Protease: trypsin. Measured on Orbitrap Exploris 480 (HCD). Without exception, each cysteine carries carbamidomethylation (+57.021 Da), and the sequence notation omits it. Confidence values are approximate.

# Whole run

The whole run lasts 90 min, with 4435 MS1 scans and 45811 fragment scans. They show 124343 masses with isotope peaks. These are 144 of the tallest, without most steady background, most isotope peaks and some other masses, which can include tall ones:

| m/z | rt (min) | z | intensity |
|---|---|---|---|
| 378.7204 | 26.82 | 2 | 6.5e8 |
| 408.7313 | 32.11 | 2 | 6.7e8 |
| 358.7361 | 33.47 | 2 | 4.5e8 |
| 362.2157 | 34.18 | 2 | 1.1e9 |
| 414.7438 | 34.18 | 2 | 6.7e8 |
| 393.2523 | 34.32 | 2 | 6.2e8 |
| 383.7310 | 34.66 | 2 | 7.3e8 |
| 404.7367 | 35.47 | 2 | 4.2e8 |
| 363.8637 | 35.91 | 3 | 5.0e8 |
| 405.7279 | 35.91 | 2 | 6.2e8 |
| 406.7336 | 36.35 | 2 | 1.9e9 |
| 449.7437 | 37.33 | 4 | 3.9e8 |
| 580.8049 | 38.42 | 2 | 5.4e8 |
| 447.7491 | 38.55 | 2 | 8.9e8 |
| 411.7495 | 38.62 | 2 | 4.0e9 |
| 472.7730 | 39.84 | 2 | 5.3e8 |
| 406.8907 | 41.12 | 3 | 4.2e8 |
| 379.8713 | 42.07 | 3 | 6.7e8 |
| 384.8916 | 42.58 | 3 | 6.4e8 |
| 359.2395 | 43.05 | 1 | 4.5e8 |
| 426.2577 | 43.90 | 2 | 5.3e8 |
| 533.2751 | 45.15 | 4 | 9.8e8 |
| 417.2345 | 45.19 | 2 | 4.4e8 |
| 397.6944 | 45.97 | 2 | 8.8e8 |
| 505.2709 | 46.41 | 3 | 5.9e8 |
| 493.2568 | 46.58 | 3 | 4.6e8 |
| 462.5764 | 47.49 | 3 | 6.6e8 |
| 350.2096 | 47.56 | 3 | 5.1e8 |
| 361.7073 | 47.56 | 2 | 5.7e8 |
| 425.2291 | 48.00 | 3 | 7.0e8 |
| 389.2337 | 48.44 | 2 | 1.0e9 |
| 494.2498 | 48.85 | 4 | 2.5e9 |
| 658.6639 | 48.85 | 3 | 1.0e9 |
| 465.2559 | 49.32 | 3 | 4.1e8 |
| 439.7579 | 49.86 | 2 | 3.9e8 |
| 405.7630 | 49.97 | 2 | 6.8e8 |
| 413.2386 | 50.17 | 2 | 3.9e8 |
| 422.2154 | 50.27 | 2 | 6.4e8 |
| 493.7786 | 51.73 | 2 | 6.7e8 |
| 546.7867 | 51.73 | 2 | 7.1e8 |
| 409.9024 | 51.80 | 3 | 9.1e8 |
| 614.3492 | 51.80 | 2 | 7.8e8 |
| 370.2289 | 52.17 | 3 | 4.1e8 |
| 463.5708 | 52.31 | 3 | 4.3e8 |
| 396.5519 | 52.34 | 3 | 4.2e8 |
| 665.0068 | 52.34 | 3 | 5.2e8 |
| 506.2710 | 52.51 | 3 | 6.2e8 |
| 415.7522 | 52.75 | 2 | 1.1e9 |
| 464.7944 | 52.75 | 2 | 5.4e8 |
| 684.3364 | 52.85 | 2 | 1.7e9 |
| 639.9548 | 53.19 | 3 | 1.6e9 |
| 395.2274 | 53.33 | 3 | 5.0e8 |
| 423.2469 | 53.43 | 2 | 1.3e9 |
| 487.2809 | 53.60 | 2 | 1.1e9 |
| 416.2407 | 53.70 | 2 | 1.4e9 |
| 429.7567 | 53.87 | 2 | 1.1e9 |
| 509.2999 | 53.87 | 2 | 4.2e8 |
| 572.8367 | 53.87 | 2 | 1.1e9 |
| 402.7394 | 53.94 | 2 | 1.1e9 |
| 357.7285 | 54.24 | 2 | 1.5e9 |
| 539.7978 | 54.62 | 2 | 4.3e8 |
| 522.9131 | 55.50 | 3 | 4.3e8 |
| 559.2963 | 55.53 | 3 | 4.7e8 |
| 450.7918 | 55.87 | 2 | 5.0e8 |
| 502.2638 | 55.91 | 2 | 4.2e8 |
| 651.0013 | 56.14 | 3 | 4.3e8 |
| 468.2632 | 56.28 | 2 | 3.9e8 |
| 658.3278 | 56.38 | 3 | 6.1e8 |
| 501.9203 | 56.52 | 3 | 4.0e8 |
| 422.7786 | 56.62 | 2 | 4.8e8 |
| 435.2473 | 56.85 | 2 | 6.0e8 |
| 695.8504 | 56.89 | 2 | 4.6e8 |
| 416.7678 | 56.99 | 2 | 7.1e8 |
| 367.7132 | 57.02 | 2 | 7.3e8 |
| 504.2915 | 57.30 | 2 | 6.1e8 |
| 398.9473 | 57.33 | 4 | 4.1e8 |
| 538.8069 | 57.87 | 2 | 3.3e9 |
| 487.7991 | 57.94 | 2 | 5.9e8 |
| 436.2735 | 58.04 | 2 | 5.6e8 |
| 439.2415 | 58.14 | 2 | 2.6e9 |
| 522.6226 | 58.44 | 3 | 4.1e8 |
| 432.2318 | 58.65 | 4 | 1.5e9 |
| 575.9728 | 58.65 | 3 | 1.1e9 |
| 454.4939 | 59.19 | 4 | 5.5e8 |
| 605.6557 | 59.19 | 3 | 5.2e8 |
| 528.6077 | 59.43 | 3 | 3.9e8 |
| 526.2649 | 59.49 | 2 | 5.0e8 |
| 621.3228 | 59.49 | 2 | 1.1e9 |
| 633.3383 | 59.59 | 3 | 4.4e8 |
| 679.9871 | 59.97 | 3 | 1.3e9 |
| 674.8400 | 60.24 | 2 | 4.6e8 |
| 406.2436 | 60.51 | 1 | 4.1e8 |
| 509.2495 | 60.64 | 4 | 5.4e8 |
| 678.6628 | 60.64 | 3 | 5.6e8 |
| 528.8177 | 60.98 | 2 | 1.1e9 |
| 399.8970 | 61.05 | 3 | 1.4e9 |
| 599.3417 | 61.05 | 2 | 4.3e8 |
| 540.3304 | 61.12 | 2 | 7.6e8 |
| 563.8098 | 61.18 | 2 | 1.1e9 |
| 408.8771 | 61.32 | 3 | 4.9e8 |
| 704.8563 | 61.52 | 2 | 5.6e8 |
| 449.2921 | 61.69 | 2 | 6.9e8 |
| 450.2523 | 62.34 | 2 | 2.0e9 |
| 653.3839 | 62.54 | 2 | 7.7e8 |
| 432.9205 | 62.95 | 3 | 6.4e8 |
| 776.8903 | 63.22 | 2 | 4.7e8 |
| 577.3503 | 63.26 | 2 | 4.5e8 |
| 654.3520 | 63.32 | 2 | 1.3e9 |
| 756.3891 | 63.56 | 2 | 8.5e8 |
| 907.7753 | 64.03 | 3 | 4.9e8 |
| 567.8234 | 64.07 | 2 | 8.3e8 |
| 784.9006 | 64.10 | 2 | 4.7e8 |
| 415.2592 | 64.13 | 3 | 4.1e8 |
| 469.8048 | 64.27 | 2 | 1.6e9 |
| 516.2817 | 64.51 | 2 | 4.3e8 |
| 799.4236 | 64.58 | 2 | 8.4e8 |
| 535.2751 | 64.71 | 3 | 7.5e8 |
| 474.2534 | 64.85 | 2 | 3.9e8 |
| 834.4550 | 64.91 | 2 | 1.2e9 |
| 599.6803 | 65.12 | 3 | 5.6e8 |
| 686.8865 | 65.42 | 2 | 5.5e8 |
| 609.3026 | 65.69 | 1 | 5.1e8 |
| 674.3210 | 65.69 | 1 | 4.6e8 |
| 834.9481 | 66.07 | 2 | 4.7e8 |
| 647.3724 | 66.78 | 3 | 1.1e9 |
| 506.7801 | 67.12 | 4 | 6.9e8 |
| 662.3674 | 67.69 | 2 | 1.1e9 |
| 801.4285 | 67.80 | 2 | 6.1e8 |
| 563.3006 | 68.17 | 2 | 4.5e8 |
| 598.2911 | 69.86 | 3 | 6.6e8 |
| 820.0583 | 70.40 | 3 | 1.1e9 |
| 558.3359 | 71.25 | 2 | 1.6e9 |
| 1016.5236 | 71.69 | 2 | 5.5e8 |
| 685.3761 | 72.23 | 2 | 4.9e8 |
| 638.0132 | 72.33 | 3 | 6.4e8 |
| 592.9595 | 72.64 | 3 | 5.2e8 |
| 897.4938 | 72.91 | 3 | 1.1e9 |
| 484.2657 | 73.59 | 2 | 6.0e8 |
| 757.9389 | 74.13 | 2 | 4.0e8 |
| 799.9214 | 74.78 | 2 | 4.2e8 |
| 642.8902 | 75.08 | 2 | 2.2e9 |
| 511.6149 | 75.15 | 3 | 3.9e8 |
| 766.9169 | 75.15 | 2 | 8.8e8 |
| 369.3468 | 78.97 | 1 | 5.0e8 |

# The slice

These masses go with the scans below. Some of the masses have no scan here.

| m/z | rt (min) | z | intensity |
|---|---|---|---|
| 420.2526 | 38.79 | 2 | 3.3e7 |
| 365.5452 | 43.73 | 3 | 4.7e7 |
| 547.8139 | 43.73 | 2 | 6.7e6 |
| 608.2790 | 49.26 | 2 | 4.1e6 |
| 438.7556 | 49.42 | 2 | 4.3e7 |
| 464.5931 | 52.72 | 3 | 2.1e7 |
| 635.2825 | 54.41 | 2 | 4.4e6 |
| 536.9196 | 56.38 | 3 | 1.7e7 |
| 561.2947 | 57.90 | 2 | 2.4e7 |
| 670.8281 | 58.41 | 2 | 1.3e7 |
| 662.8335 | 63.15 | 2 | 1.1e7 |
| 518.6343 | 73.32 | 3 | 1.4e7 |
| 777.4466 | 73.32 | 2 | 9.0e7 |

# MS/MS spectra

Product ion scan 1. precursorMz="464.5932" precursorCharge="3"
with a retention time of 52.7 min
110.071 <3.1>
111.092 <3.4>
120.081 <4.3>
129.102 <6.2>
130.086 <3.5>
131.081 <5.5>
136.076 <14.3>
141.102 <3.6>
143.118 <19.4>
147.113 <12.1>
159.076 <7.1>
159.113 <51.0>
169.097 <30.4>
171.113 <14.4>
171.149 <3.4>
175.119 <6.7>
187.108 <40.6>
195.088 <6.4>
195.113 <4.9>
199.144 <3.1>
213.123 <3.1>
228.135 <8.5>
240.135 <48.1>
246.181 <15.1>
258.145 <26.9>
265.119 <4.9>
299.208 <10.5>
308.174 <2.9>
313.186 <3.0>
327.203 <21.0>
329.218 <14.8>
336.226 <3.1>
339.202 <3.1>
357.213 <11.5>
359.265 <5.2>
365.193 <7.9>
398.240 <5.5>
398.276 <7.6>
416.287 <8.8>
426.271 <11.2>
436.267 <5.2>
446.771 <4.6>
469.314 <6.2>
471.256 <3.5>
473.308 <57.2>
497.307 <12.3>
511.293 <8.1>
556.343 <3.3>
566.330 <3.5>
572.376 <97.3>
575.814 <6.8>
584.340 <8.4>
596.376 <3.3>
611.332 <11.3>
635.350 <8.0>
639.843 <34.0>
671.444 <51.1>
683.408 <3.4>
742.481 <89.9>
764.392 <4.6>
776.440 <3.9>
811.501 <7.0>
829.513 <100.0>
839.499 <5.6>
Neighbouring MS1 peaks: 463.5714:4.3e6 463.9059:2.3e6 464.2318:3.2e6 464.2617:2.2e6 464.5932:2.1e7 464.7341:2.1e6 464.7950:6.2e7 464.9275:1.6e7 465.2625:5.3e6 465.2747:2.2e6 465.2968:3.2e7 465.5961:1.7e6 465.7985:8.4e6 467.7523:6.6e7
Ranked matches:
1. LGAEEVSIVYRR, 90%
Peak identities: 136.076 is imm(Y); 143.118 is a2+; 171.113 is b2+; 175.119 is y1+; 446.771 is y7++; 511.293 is y8++; 575.814 is y9++; 611.332 is y10++; 639.843 is y11++; 776.440 is y6-NH3+
Another precursor seems to contribute: VSAVVGGLVK (2+), giving 147.113 is y1+; 187.108 is b2+; 246.181 is y2+; 258.145 is b3+; 357.213 is b4+; 359.265 is y3+; 416.287 is y4+; 473.308 is y5+; 572.376 is y6+; 671.444 is y7+; 683.408 is b8+; 742.481 is y8+; 829.513 is y9+

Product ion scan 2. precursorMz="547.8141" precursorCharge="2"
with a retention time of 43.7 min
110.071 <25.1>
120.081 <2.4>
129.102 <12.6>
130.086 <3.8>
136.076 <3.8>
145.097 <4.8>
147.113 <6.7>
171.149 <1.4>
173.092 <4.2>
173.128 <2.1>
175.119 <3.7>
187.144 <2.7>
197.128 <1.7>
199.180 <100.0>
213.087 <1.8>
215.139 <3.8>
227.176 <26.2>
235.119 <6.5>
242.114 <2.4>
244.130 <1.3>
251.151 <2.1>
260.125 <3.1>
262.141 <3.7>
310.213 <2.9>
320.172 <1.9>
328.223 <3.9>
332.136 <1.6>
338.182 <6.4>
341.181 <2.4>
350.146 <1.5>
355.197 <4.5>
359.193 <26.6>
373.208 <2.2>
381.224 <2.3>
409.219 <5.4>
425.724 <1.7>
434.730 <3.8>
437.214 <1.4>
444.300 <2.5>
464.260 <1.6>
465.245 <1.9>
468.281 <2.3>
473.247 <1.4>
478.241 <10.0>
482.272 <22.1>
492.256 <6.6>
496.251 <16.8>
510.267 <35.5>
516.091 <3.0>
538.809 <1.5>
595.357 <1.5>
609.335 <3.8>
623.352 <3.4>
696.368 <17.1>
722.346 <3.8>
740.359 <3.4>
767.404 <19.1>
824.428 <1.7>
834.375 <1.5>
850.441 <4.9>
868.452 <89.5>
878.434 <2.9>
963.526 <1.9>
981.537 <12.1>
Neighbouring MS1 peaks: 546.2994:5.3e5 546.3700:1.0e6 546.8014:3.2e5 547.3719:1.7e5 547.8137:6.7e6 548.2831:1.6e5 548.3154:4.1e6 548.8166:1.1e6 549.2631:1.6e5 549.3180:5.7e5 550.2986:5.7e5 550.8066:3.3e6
Ranked matches:
1. IITASIHPDK, 99%
Peak identities: 110.071 is imm(H); 129.102 is y1-H2O+; 130.086 is y1-NH3+; 145.097 is int TA-CO; 147.113 is y1+; 173.092 is int TA; 187.144 is int IT-CO; 197.128 is int IT-H2O; 199.180 is a2+; 213.087 is int PD; 215.139 is int IT; 227.176 is b2+; 235.119 is int HP; 242.114 is int TAS-H2O; 244.130 is y2-H2O+; 251.151 is int IH; 260.125 is int TAS; 262.141 is y2+; 310.213 is b3-H2O+; 320.172 is int SIH-H2O; 328.223 is b3+; 338.182 is int SIH; 341.181 is y3-H2O+; 350.146 is int HPD; 359.193 is y3+; 373.208 is int ITAS; 409.219 is int ASIH; 425.724 is y8-H2O++; 434.730 is y8++; 468.281 is b5-H2O+; 478.241 is y4-H2O+; 482.272 is y9-H2O++; 496.251 is y4+; 538.809 is precursor-H2O++; 609.335 is y5+; 696.368 is y6+; 767.404 is y7+; 850.441 is y8-H2O+; 868.452 is y8+; 963.526 is y9-H2O+; 981.537 is y9+

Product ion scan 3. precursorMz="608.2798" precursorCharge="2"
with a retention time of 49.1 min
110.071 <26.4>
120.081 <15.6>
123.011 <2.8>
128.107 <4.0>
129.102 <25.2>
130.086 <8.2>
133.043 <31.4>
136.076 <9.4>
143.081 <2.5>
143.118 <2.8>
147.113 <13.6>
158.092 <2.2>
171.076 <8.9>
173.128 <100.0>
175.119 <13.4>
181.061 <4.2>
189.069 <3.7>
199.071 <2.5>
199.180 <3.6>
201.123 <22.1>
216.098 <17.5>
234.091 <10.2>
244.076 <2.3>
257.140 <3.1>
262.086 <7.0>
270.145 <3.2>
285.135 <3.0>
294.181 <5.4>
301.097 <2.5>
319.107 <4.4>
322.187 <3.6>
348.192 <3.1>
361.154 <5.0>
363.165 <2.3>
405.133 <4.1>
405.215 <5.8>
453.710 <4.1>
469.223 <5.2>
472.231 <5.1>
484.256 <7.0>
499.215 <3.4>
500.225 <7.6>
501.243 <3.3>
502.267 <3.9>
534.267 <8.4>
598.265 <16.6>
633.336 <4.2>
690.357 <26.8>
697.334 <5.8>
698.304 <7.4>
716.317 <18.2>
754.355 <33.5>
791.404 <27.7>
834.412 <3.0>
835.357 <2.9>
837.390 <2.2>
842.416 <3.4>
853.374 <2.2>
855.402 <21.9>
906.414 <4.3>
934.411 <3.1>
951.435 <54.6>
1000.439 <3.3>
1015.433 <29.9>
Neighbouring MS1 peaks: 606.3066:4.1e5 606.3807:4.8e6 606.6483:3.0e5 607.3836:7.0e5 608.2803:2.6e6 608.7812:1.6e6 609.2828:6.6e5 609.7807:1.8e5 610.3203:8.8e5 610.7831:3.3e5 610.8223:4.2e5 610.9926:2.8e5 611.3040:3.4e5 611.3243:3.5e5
Ranked matches:
1. TVCTGVEM[+15.9949]FR, 99%
Peak identities: 120.081 is imm(F); 133.043 is imm(C(cam)); 158.092 is y1-NH3+; 173.128 is a2+; 175.119 is y1+; 201.123 is b2+; 301.097 is int CTG-H2O; 319.107 is int CTG; 322.187 is y2+; 361.154 is b3+; 469.223 is y3+; 499.215 is y8-H2O++; 534.267 is y4-CH4SO+; 598.265 is y4+; 633.336 is y5-CH4SO+; 690.357 is y6-CH4SO+; 697.334 is y5+; 754.355 is y6+; 791.404 is y7-CH4SO+; 837.390 is y7-H2O+; 855.402 is y7+; 951.435 is y8-CH4SO+; 1015.433 is y8+

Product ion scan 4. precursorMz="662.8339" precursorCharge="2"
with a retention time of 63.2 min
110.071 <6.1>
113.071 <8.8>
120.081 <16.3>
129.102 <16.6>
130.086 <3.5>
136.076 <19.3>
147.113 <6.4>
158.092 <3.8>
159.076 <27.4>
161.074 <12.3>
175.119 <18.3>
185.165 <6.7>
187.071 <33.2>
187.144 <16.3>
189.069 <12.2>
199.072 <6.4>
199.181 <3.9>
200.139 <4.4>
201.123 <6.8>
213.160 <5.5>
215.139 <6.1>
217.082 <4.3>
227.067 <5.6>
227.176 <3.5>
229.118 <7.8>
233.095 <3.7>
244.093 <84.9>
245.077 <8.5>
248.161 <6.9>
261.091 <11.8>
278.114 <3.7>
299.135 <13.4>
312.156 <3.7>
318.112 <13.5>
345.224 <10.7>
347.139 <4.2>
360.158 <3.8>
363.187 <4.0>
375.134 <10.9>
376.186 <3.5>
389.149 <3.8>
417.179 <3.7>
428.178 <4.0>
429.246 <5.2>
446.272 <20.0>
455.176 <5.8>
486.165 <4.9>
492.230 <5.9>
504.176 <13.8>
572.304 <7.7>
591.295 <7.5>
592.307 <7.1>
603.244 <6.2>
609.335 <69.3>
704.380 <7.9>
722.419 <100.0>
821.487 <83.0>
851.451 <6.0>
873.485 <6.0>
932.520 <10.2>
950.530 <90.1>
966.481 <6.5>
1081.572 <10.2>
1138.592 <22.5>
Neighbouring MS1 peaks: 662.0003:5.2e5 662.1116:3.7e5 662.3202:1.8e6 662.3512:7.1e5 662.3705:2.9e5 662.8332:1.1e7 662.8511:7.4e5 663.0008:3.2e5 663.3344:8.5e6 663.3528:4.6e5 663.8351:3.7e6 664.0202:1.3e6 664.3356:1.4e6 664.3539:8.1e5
Ranked matches:
1. DAGMEVIYTGLR, 99%
Peak identities: 136.076 is imm(Y); 158.092 is y1-NH3+; 159.076 is a2+; 161.074 is int GM-CO; 175.119 is y1+; 185.165 is int VI-CO; 187.071 is b2+; 189.069 is int GM; 201.123 is int EV-CO; 213.160 is int VI; 229.118 is int EV; 233.095 is int ME-CO; 244.093 is b3+; 261.091 is int ME; 318.112 is int GME; 345.224 is y3+; 347.139 is a4+; 360.158 is int MEV; 375.134 is b4+; 389.149 is int AGME; 417.179 is int GMEV; 429.246 is y4-NH3+; 446.272 is y4+; 486.165 is b5-H2O+; 504.176 is b5+; 592.307 is y5-NH3+; 603.244 is b6+; 609.335 is y5+; 722.419 is y6+; 821.487 is y7+; 932.520 is y8-H2O+; 950.530 is y8+; 1081.572 is y9+; 1138.592 is y10+

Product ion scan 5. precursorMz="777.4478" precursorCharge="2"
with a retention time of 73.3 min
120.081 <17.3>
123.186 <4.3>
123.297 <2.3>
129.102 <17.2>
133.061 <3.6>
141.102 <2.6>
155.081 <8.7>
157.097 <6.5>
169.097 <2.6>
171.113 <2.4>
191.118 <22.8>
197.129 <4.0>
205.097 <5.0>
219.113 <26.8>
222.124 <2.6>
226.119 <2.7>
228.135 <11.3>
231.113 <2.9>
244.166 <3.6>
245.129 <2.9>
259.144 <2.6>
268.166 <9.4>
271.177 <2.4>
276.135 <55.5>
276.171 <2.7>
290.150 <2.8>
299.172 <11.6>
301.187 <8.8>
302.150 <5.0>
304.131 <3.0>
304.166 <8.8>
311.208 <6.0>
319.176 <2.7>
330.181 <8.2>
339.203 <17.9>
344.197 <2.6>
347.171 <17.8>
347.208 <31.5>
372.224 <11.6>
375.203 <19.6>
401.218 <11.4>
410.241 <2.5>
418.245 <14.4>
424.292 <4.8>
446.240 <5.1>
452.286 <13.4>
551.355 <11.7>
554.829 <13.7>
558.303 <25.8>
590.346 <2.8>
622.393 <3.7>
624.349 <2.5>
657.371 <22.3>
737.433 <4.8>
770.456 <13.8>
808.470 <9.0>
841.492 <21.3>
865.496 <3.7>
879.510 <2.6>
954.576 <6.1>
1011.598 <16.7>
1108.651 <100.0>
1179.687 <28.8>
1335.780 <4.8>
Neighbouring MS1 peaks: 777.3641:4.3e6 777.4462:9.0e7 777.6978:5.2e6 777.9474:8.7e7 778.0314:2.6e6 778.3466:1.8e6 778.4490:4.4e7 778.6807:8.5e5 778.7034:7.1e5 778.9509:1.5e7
Ranked matches:
1. AFGVAPGLAIVWAGPK, 99%
Peak identities: 120.081 is imm(F); 129.102 is y1-H2O+; 141.102 is int AP-CO; 155.081 is int PG; 157.097 is int GV; 169.097 is int AP; 171.113 is int VA; 191.118 is a2+; 205.097 is int FG; 219.113 is b2+; 226.119 is int APG; 228.135 is int GVA; 244.166 is y2+; 268.166 is int VAP; 276.135 is b3+; 301.187 is y3+; 304.166 is int FGV; 339.203 is int APGL; 347.208 is a4+; 372.224 is y4+; 375.203 is b4+; 418.245 is a5+; 446.240 is b5+; 452.286 is int PGLAI; 551.355 is int PGLAIV; 554.829 is y11++; 558.303 is y5+; 590.346 is y12++; 657.371 is y6+; 770.456 is y7+; 841.492 is y8+; 879.510 is b10-H2O+; 954.576 is y9+; 1011.598 is y10+; 1108.651 is y11+; 1179.687 is y12+; 1335.780 is y14+

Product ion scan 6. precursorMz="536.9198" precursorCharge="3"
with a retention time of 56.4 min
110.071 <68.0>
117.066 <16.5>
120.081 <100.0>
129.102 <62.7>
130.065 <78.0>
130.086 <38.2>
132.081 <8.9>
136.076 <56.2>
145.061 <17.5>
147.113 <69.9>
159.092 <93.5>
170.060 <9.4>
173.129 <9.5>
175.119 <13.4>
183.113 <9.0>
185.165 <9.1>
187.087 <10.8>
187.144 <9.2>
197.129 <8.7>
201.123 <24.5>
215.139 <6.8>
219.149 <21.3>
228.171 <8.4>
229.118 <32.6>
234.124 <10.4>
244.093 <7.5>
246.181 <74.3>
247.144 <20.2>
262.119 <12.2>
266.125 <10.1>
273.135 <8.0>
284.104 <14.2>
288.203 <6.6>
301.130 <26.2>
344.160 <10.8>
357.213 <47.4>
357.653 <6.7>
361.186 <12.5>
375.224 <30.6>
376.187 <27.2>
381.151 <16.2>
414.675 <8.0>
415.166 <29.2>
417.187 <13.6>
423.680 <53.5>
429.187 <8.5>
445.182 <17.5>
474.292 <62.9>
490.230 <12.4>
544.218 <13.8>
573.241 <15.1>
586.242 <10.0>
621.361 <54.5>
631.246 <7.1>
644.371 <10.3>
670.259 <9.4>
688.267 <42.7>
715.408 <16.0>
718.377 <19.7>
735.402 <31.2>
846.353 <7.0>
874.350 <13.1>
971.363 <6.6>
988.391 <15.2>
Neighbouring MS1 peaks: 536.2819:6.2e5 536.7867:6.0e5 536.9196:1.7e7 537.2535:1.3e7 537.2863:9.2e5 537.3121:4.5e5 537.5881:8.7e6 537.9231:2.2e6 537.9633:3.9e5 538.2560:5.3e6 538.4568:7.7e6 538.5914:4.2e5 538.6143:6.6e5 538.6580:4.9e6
Ranked matches:
1. GSYHQDWNFVEVK, 99%
Peak identities: 110.071 is imm(H); 117.066 is a2+; 120.081 is imm(F); 129.102 is y1-H2O+; 130.086 is y1-NH3+; 136.076 is imm(Y); 145.061 is b2+; 147.113 is y1+; 159.092 is imm(W); 201.123 is int VE-CO; 219.149 is int FV-CO; 228.171 is y2-H2O+; 229.118 is int VE; 234.124 is int NF-CO; 244.093 is int QD; 246.181 is y2+; 247.144 is int FV; 262.119 is int NF; 266.125 is int HQ; 273.135 is int YH-CO; 301.130 is int YH; 357.213 is y3-H2O+; 361.186 is int NFV; 375.224 is y3+; 376.187 is int FVE; 381.151 is int HQD; 417.187 is a4+; 429.187 is int YHQ; 445.182 is b4+; 474.292 is y4+; 490.230 is int NFVE; 544.218 is int YHQD; 573.241 is b5+; 621.361 is y5+; 670.259 is b6-H2O+; 688.267 is b6+; 718.377 is y6-NH3+; 735.402 is y6+; 846.353 is a7+; 874.350 is b7+; 971.363 is b8-NH3+; 988.391 is b8+

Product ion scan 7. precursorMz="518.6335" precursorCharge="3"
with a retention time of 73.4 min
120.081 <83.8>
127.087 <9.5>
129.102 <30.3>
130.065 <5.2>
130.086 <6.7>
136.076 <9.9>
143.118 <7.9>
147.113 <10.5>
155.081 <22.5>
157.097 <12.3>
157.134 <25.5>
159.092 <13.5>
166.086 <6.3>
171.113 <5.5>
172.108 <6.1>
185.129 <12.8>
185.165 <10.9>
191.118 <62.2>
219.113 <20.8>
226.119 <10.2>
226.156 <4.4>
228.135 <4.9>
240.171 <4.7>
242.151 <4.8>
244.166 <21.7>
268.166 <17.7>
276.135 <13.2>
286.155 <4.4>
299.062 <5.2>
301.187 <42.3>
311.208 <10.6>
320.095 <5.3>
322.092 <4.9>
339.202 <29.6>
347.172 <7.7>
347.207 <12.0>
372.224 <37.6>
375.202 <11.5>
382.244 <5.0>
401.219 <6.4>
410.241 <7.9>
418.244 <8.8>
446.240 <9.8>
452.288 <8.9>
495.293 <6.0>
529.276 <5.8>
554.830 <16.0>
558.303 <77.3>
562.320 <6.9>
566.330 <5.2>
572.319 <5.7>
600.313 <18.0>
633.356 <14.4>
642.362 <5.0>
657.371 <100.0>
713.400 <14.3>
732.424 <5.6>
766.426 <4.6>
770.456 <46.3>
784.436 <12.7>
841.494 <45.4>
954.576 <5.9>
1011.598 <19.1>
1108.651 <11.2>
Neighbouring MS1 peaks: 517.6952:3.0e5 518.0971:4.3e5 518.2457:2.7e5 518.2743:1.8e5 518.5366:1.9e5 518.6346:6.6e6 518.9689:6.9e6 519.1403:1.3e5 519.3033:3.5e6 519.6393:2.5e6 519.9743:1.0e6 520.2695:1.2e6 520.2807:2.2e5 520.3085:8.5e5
Same neutral mass as scan 5, in a different charge state and at about the same time. Recurring here: that scan's y5+, y6+, y7+, y8+, y9+, y10+, y11+ and y11++.
Ranked matches:
1. AFGVAPGLAIVWAGPK, 99%
Peak identities: 120.081 is imm(F); 127.087 is int PG-CO; 129.102 is y1-H2O+; 130.086 is y1-NH3+; 143.118 is int VA-CO; 147.113 is y1+; 155.081 is int PG; 157.097 is int GV; 157.134 is int LA-CO; 159.092 is imm(W); 171.113 is int VA; 185.129 is int LA; 191.118 is a2+; 219.113 is b2+; 226.119 is int APG; 226.156 is y2-H2O+; 228.135 is int GVA; 242.151 is int GLA; 244.166 is y2+; 268.166 is int VAP; 276.135 is b3+; 286.155 is int VW; 301.187 is y3+; 339.202 is int APGL; 347.207 is a4+; 372.224 is y4+; 375.202 is b4+; 418.244 is a5+; 446.240 is b5+; 452.288 is int PGLAI; 554.830 is y11++; 558.303 is y5+; 572.319 is a7+; 600.313 is b7+; 657.371 is y6+; 713.400 is b8+; 766.426 is b9-H2O+; 770.456 is y7+; 784.436 is b9+; 841.494 is y8+; 954.576 is y9+; 1011.598 is y10+; 1108.651 is y11+

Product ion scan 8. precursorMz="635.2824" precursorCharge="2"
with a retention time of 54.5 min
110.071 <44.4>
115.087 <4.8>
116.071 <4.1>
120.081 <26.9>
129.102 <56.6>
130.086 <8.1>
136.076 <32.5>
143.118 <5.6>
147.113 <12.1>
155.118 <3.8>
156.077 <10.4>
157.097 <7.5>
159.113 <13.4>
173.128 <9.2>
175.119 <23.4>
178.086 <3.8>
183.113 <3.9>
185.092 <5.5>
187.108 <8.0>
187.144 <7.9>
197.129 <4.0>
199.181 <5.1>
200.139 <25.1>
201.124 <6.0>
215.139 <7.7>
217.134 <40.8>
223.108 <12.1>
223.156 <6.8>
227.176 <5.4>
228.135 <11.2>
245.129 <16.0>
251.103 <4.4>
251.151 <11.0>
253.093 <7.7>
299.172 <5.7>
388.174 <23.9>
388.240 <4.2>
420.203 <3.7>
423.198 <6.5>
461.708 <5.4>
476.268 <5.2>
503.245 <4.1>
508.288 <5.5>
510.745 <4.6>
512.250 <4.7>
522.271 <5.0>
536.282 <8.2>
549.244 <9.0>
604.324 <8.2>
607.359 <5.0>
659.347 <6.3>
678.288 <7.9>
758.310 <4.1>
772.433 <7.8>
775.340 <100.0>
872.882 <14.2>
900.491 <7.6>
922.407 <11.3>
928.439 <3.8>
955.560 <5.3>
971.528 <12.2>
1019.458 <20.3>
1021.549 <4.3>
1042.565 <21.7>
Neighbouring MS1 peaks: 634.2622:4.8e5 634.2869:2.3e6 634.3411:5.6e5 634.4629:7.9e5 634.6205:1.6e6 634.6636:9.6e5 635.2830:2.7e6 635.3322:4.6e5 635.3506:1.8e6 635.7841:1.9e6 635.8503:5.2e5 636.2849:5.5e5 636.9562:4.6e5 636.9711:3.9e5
Ranked matches:
1. YSPFPEEMNR, 99%
Peak identities: 120.081 is imm(F); 136.076 is imm(Y); 175.119 is y1+; 223.108 is a2+; 251.103 is b2+; 388.174 is y6++; 420.203 is y3+; 461.708 is y7++; 549.244 is y4+; 678.288 is y5+; 758.310 is y6-NH3+; 775.340 is y6+; 922.407 is y7+; 1019.458 is y8+

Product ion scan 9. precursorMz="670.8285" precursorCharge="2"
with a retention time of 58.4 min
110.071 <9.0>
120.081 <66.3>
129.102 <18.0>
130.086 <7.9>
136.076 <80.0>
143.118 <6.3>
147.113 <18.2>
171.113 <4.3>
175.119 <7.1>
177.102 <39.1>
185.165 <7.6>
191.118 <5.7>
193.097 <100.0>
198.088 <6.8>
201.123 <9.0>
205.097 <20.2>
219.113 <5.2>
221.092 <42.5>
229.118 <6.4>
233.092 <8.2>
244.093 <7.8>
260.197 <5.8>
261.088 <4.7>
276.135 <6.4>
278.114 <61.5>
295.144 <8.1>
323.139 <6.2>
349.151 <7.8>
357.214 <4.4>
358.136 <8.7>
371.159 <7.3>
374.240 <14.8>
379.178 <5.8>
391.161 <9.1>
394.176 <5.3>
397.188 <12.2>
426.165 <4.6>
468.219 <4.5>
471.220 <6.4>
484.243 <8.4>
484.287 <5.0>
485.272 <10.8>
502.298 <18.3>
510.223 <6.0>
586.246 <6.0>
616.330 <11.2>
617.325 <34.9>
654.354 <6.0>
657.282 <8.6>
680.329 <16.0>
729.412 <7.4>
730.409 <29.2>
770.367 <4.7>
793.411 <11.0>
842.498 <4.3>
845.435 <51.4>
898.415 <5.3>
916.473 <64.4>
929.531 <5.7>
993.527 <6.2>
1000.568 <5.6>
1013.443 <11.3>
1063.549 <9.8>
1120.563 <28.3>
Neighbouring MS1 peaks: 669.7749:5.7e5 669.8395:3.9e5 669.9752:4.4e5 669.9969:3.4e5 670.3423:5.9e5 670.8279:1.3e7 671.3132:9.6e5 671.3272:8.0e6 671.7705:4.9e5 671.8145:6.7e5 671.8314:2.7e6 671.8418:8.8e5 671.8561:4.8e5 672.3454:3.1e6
Ranked matches:
1. GYGFADIDQNIK, 99%
Peak identities: 120.081 is imm(F); 129.102 is y1-H2O+; 130.086 is y1-NH3+; 136.076 is imm(Y); 147.113 is y1+; 177.102 is int GF-CO; 191.118 is int FA-CO; 193.097 is a2+; 201.123 is int DI-CO; 205.097 is int GF; 219.113 is int FA; 221.092 is b2+; 229.118 is int DI; 244.093 is int DQ; 260.197 is y2+; 276.135 is int GFA; 278.114 is b3+; 357.214 is y3-NH3+; 358.136 is int DQN; 374.240 is y3+; 391.161 is int GFAD; 471.220 is int IDQN; 484.287 is y4-H2O+; 485.272 is y4-NH3+; 502.298 is y4+; 617.325 is y5+; 730.409 is y6+; 845.435 is y7+; 916.473 is y8+; 1063.549 is y9+; 1120.563 is y10+

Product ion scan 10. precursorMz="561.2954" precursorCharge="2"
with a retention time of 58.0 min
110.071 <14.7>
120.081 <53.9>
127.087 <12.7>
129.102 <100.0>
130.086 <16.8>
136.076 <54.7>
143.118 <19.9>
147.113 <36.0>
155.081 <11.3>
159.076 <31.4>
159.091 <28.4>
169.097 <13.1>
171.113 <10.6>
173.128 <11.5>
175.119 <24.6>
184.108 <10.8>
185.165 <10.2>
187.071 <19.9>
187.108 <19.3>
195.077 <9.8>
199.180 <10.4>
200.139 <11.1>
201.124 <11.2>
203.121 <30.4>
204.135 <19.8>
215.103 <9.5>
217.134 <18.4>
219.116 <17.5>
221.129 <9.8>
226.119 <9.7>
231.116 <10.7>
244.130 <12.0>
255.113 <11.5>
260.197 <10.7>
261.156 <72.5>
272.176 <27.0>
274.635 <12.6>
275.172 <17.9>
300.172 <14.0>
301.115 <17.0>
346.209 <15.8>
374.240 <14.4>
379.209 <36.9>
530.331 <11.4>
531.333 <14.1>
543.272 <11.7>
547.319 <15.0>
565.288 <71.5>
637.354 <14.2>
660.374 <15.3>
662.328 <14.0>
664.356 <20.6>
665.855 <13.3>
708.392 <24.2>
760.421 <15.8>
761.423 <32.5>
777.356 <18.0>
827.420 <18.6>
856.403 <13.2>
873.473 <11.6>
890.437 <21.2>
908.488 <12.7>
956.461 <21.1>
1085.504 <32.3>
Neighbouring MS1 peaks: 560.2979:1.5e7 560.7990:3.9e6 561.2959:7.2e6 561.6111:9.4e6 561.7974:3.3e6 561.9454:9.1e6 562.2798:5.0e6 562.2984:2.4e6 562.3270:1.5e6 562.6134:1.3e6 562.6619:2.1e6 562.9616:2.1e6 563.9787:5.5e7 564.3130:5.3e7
Ranked matches:
1. DANLADVYIK, 99%
Peak identities: 129.102 is y1-H2O+; 130.086 is y1-NH3+; 136.076 is imm(Y); 147.113 is y1+; 159.076 is a2+; 187.071 is b2+; 260.197 is y2+; 301.115 is b3+; 637.354 is y5+; 708.392 is y6+
Another precursor seems to contribute: VDGPTKEEYVWGFR (3+), giving 175.119 is y1+; 215.103 is b2+; 379.209 is y3+; 565.288 is y4+; 664.356 is y5+; 827.420 is y6+; 856.403 is b8+; 956.461 is y7+; 1085.504 is y8+

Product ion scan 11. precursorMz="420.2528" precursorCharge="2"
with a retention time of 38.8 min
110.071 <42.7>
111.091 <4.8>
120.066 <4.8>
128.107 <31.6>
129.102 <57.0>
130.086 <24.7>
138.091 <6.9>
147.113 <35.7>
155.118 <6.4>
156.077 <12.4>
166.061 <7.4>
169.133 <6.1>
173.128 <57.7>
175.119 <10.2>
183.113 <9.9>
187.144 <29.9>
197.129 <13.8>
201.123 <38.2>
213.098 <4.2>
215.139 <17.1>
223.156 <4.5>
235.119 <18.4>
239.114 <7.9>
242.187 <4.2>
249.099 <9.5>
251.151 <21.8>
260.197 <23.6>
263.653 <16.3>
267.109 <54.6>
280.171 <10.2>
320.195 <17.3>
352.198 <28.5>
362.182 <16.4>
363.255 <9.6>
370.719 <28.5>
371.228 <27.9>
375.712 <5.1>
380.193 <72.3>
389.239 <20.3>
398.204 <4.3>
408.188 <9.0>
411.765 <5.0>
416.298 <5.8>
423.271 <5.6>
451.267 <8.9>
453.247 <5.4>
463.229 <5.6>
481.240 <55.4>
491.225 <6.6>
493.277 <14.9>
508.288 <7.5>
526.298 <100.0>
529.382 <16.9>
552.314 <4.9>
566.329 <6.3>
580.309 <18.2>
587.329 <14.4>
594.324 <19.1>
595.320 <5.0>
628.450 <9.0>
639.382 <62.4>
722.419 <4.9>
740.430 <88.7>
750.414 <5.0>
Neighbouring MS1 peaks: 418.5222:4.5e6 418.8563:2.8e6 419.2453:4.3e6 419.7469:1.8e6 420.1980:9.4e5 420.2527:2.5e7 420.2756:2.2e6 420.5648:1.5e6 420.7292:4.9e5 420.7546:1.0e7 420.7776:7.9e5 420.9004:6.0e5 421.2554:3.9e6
Ranked matches:
1. VTIHEIK, 99%
Peak identities: 110.071 is imm(H); 129.102 is y1-H2O+; 130.086 is y1-NH3+; 147.113 is y1+; 173.128 is a2+; 183.113 is b2-H2O+; 187.144 is int TI-CO; 197.129 is int TI-H2O; 201.123 is b2+; 215.139 is int TI; 223.156 is int IH-CO; 239.114 is int HE-CO; 242.187 is y2-H2O+; 249.099 is int HE-H2O; 251.151 is int IH; 260.197 is y2+; 263.653 is y4++; 267.109 is int HE; 320.195 is y5++; 352.198 is int TIH; 362.182 is int IHE-H2O; 370.719 is y6++; 371.228 is y3-H2O+; 380.193 is int IHE; 389.239 is y3+; 423.271 is a4+; 451.267 is b4+; 481.240 is int TIHE; 493.277 is int IHEI; 508.288 is y4-H2O+; 526.298 is y4+; 552.314 is a5+; 580.309 is b5+; 639.382 is y5+; 722.419 is y6-H2O+; 740.430 is y6+

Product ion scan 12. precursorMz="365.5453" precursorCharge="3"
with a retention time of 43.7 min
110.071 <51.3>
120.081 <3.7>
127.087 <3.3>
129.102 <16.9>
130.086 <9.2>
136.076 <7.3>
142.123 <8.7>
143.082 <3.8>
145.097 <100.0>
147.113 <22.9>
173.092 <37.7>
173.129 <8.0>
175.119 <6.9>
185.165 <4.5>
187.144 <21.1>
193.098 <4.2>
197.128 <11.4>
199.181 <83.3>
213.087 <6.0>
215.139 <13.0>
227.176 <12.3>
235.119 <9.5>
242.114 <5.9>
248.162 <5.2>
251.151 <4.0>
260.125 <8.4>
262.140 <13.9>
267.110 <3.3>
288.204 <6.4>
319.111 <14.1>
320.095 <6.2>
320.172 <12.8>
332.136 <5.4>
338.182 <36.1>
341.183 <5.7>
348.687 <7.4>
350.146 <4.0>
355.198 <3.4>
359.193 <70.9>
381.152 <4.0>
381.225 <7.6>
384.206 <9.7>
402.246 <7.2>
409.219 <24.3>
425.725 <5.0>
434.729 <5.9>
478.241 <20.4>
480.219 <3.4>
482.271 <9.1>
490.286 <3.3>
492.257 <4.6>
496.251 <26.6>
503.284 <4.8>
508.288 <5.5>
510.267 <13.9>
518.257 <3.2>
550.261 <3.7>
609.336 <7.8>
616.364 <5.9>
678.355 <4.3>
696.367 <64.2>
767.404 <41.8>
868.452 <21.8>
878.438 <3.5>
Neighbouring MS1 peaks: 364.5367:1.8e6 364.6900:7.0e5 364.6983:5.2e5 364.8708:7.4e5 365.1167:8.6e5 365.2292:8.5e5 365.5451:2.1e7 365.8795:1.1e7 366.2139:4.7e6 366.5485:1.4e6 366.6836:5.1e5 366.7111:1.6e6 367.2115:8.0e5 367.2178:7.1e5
Same neutral mass as scan 2, at another charge and at about the same time. Shared peaks include that scan's y2+, y3+, y4+, y5+, y6+, y7+, y8+ and y8++.
Ranked matches:
1. IITASIHPDK, 99%
Peak identities: 110.071 is imm(H); 129.102 is y1-H2O+; 130.086 is y1-NH3+; 145.097 is int TA-CO; 147.113 is y1+; 173.092 is int TA; 187.144 is int IT-CO; 197.128 is int IT-H2O; 199.181 is a2+; 213.087 is int PD; 215.139 is int IT; 227.176 is b2+; 235.119 is int HP; 242.114 is int TAS-H2O; 251.151 is int IH; 260.125 is int TAS; 262.140 is y2+; 320.172 is int SIH-H2O; 338.182 is int SIH; 341.183 is y3-H2O+; 348.687 is y6++; 350.146 is int HPD; 359.193 is y3+; 384.206 is y7++; 409.219 is int ASIH; 425.725 is y8-H2O++; 434.729 is y8++; 478.241 is y4-H2O+; 482.271 is y9-H2O++; 496.251 is y4+; 609.336 is y5+; 678.355 is y6-H2O+; 696.367 is y6+; 767.404 is y7+; 868.452 is y8+

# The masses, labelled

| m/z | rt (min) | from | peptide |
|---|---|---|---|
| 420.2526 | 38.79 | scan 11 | VTIHEIK |
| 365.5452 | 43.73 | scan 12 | IITASIHPDK |
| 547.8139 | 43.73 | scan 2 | IITASIHPDK |
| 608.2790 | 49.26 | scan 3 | TVCTGVEM[+15.9949]FR |
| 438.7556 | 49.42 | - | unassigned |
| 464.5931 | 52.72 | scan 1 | LGAEEVSIVYRR |
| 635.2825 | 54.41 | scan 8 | YSPFPEEMNR |
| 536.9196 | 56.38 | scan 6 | GSYHQDWNFVEVK |
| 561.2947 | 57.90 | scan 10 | DANLADVYIK |
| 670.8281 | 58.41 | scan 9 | GYGFADIDQNIK |
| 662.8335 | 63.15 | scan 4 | DAGMEVIYTGLR |
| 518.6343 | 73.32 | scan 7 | AFGVAPGLAIVWAGPK |
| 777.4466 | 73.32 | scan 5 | AFGVAPGLAIVWAGPK |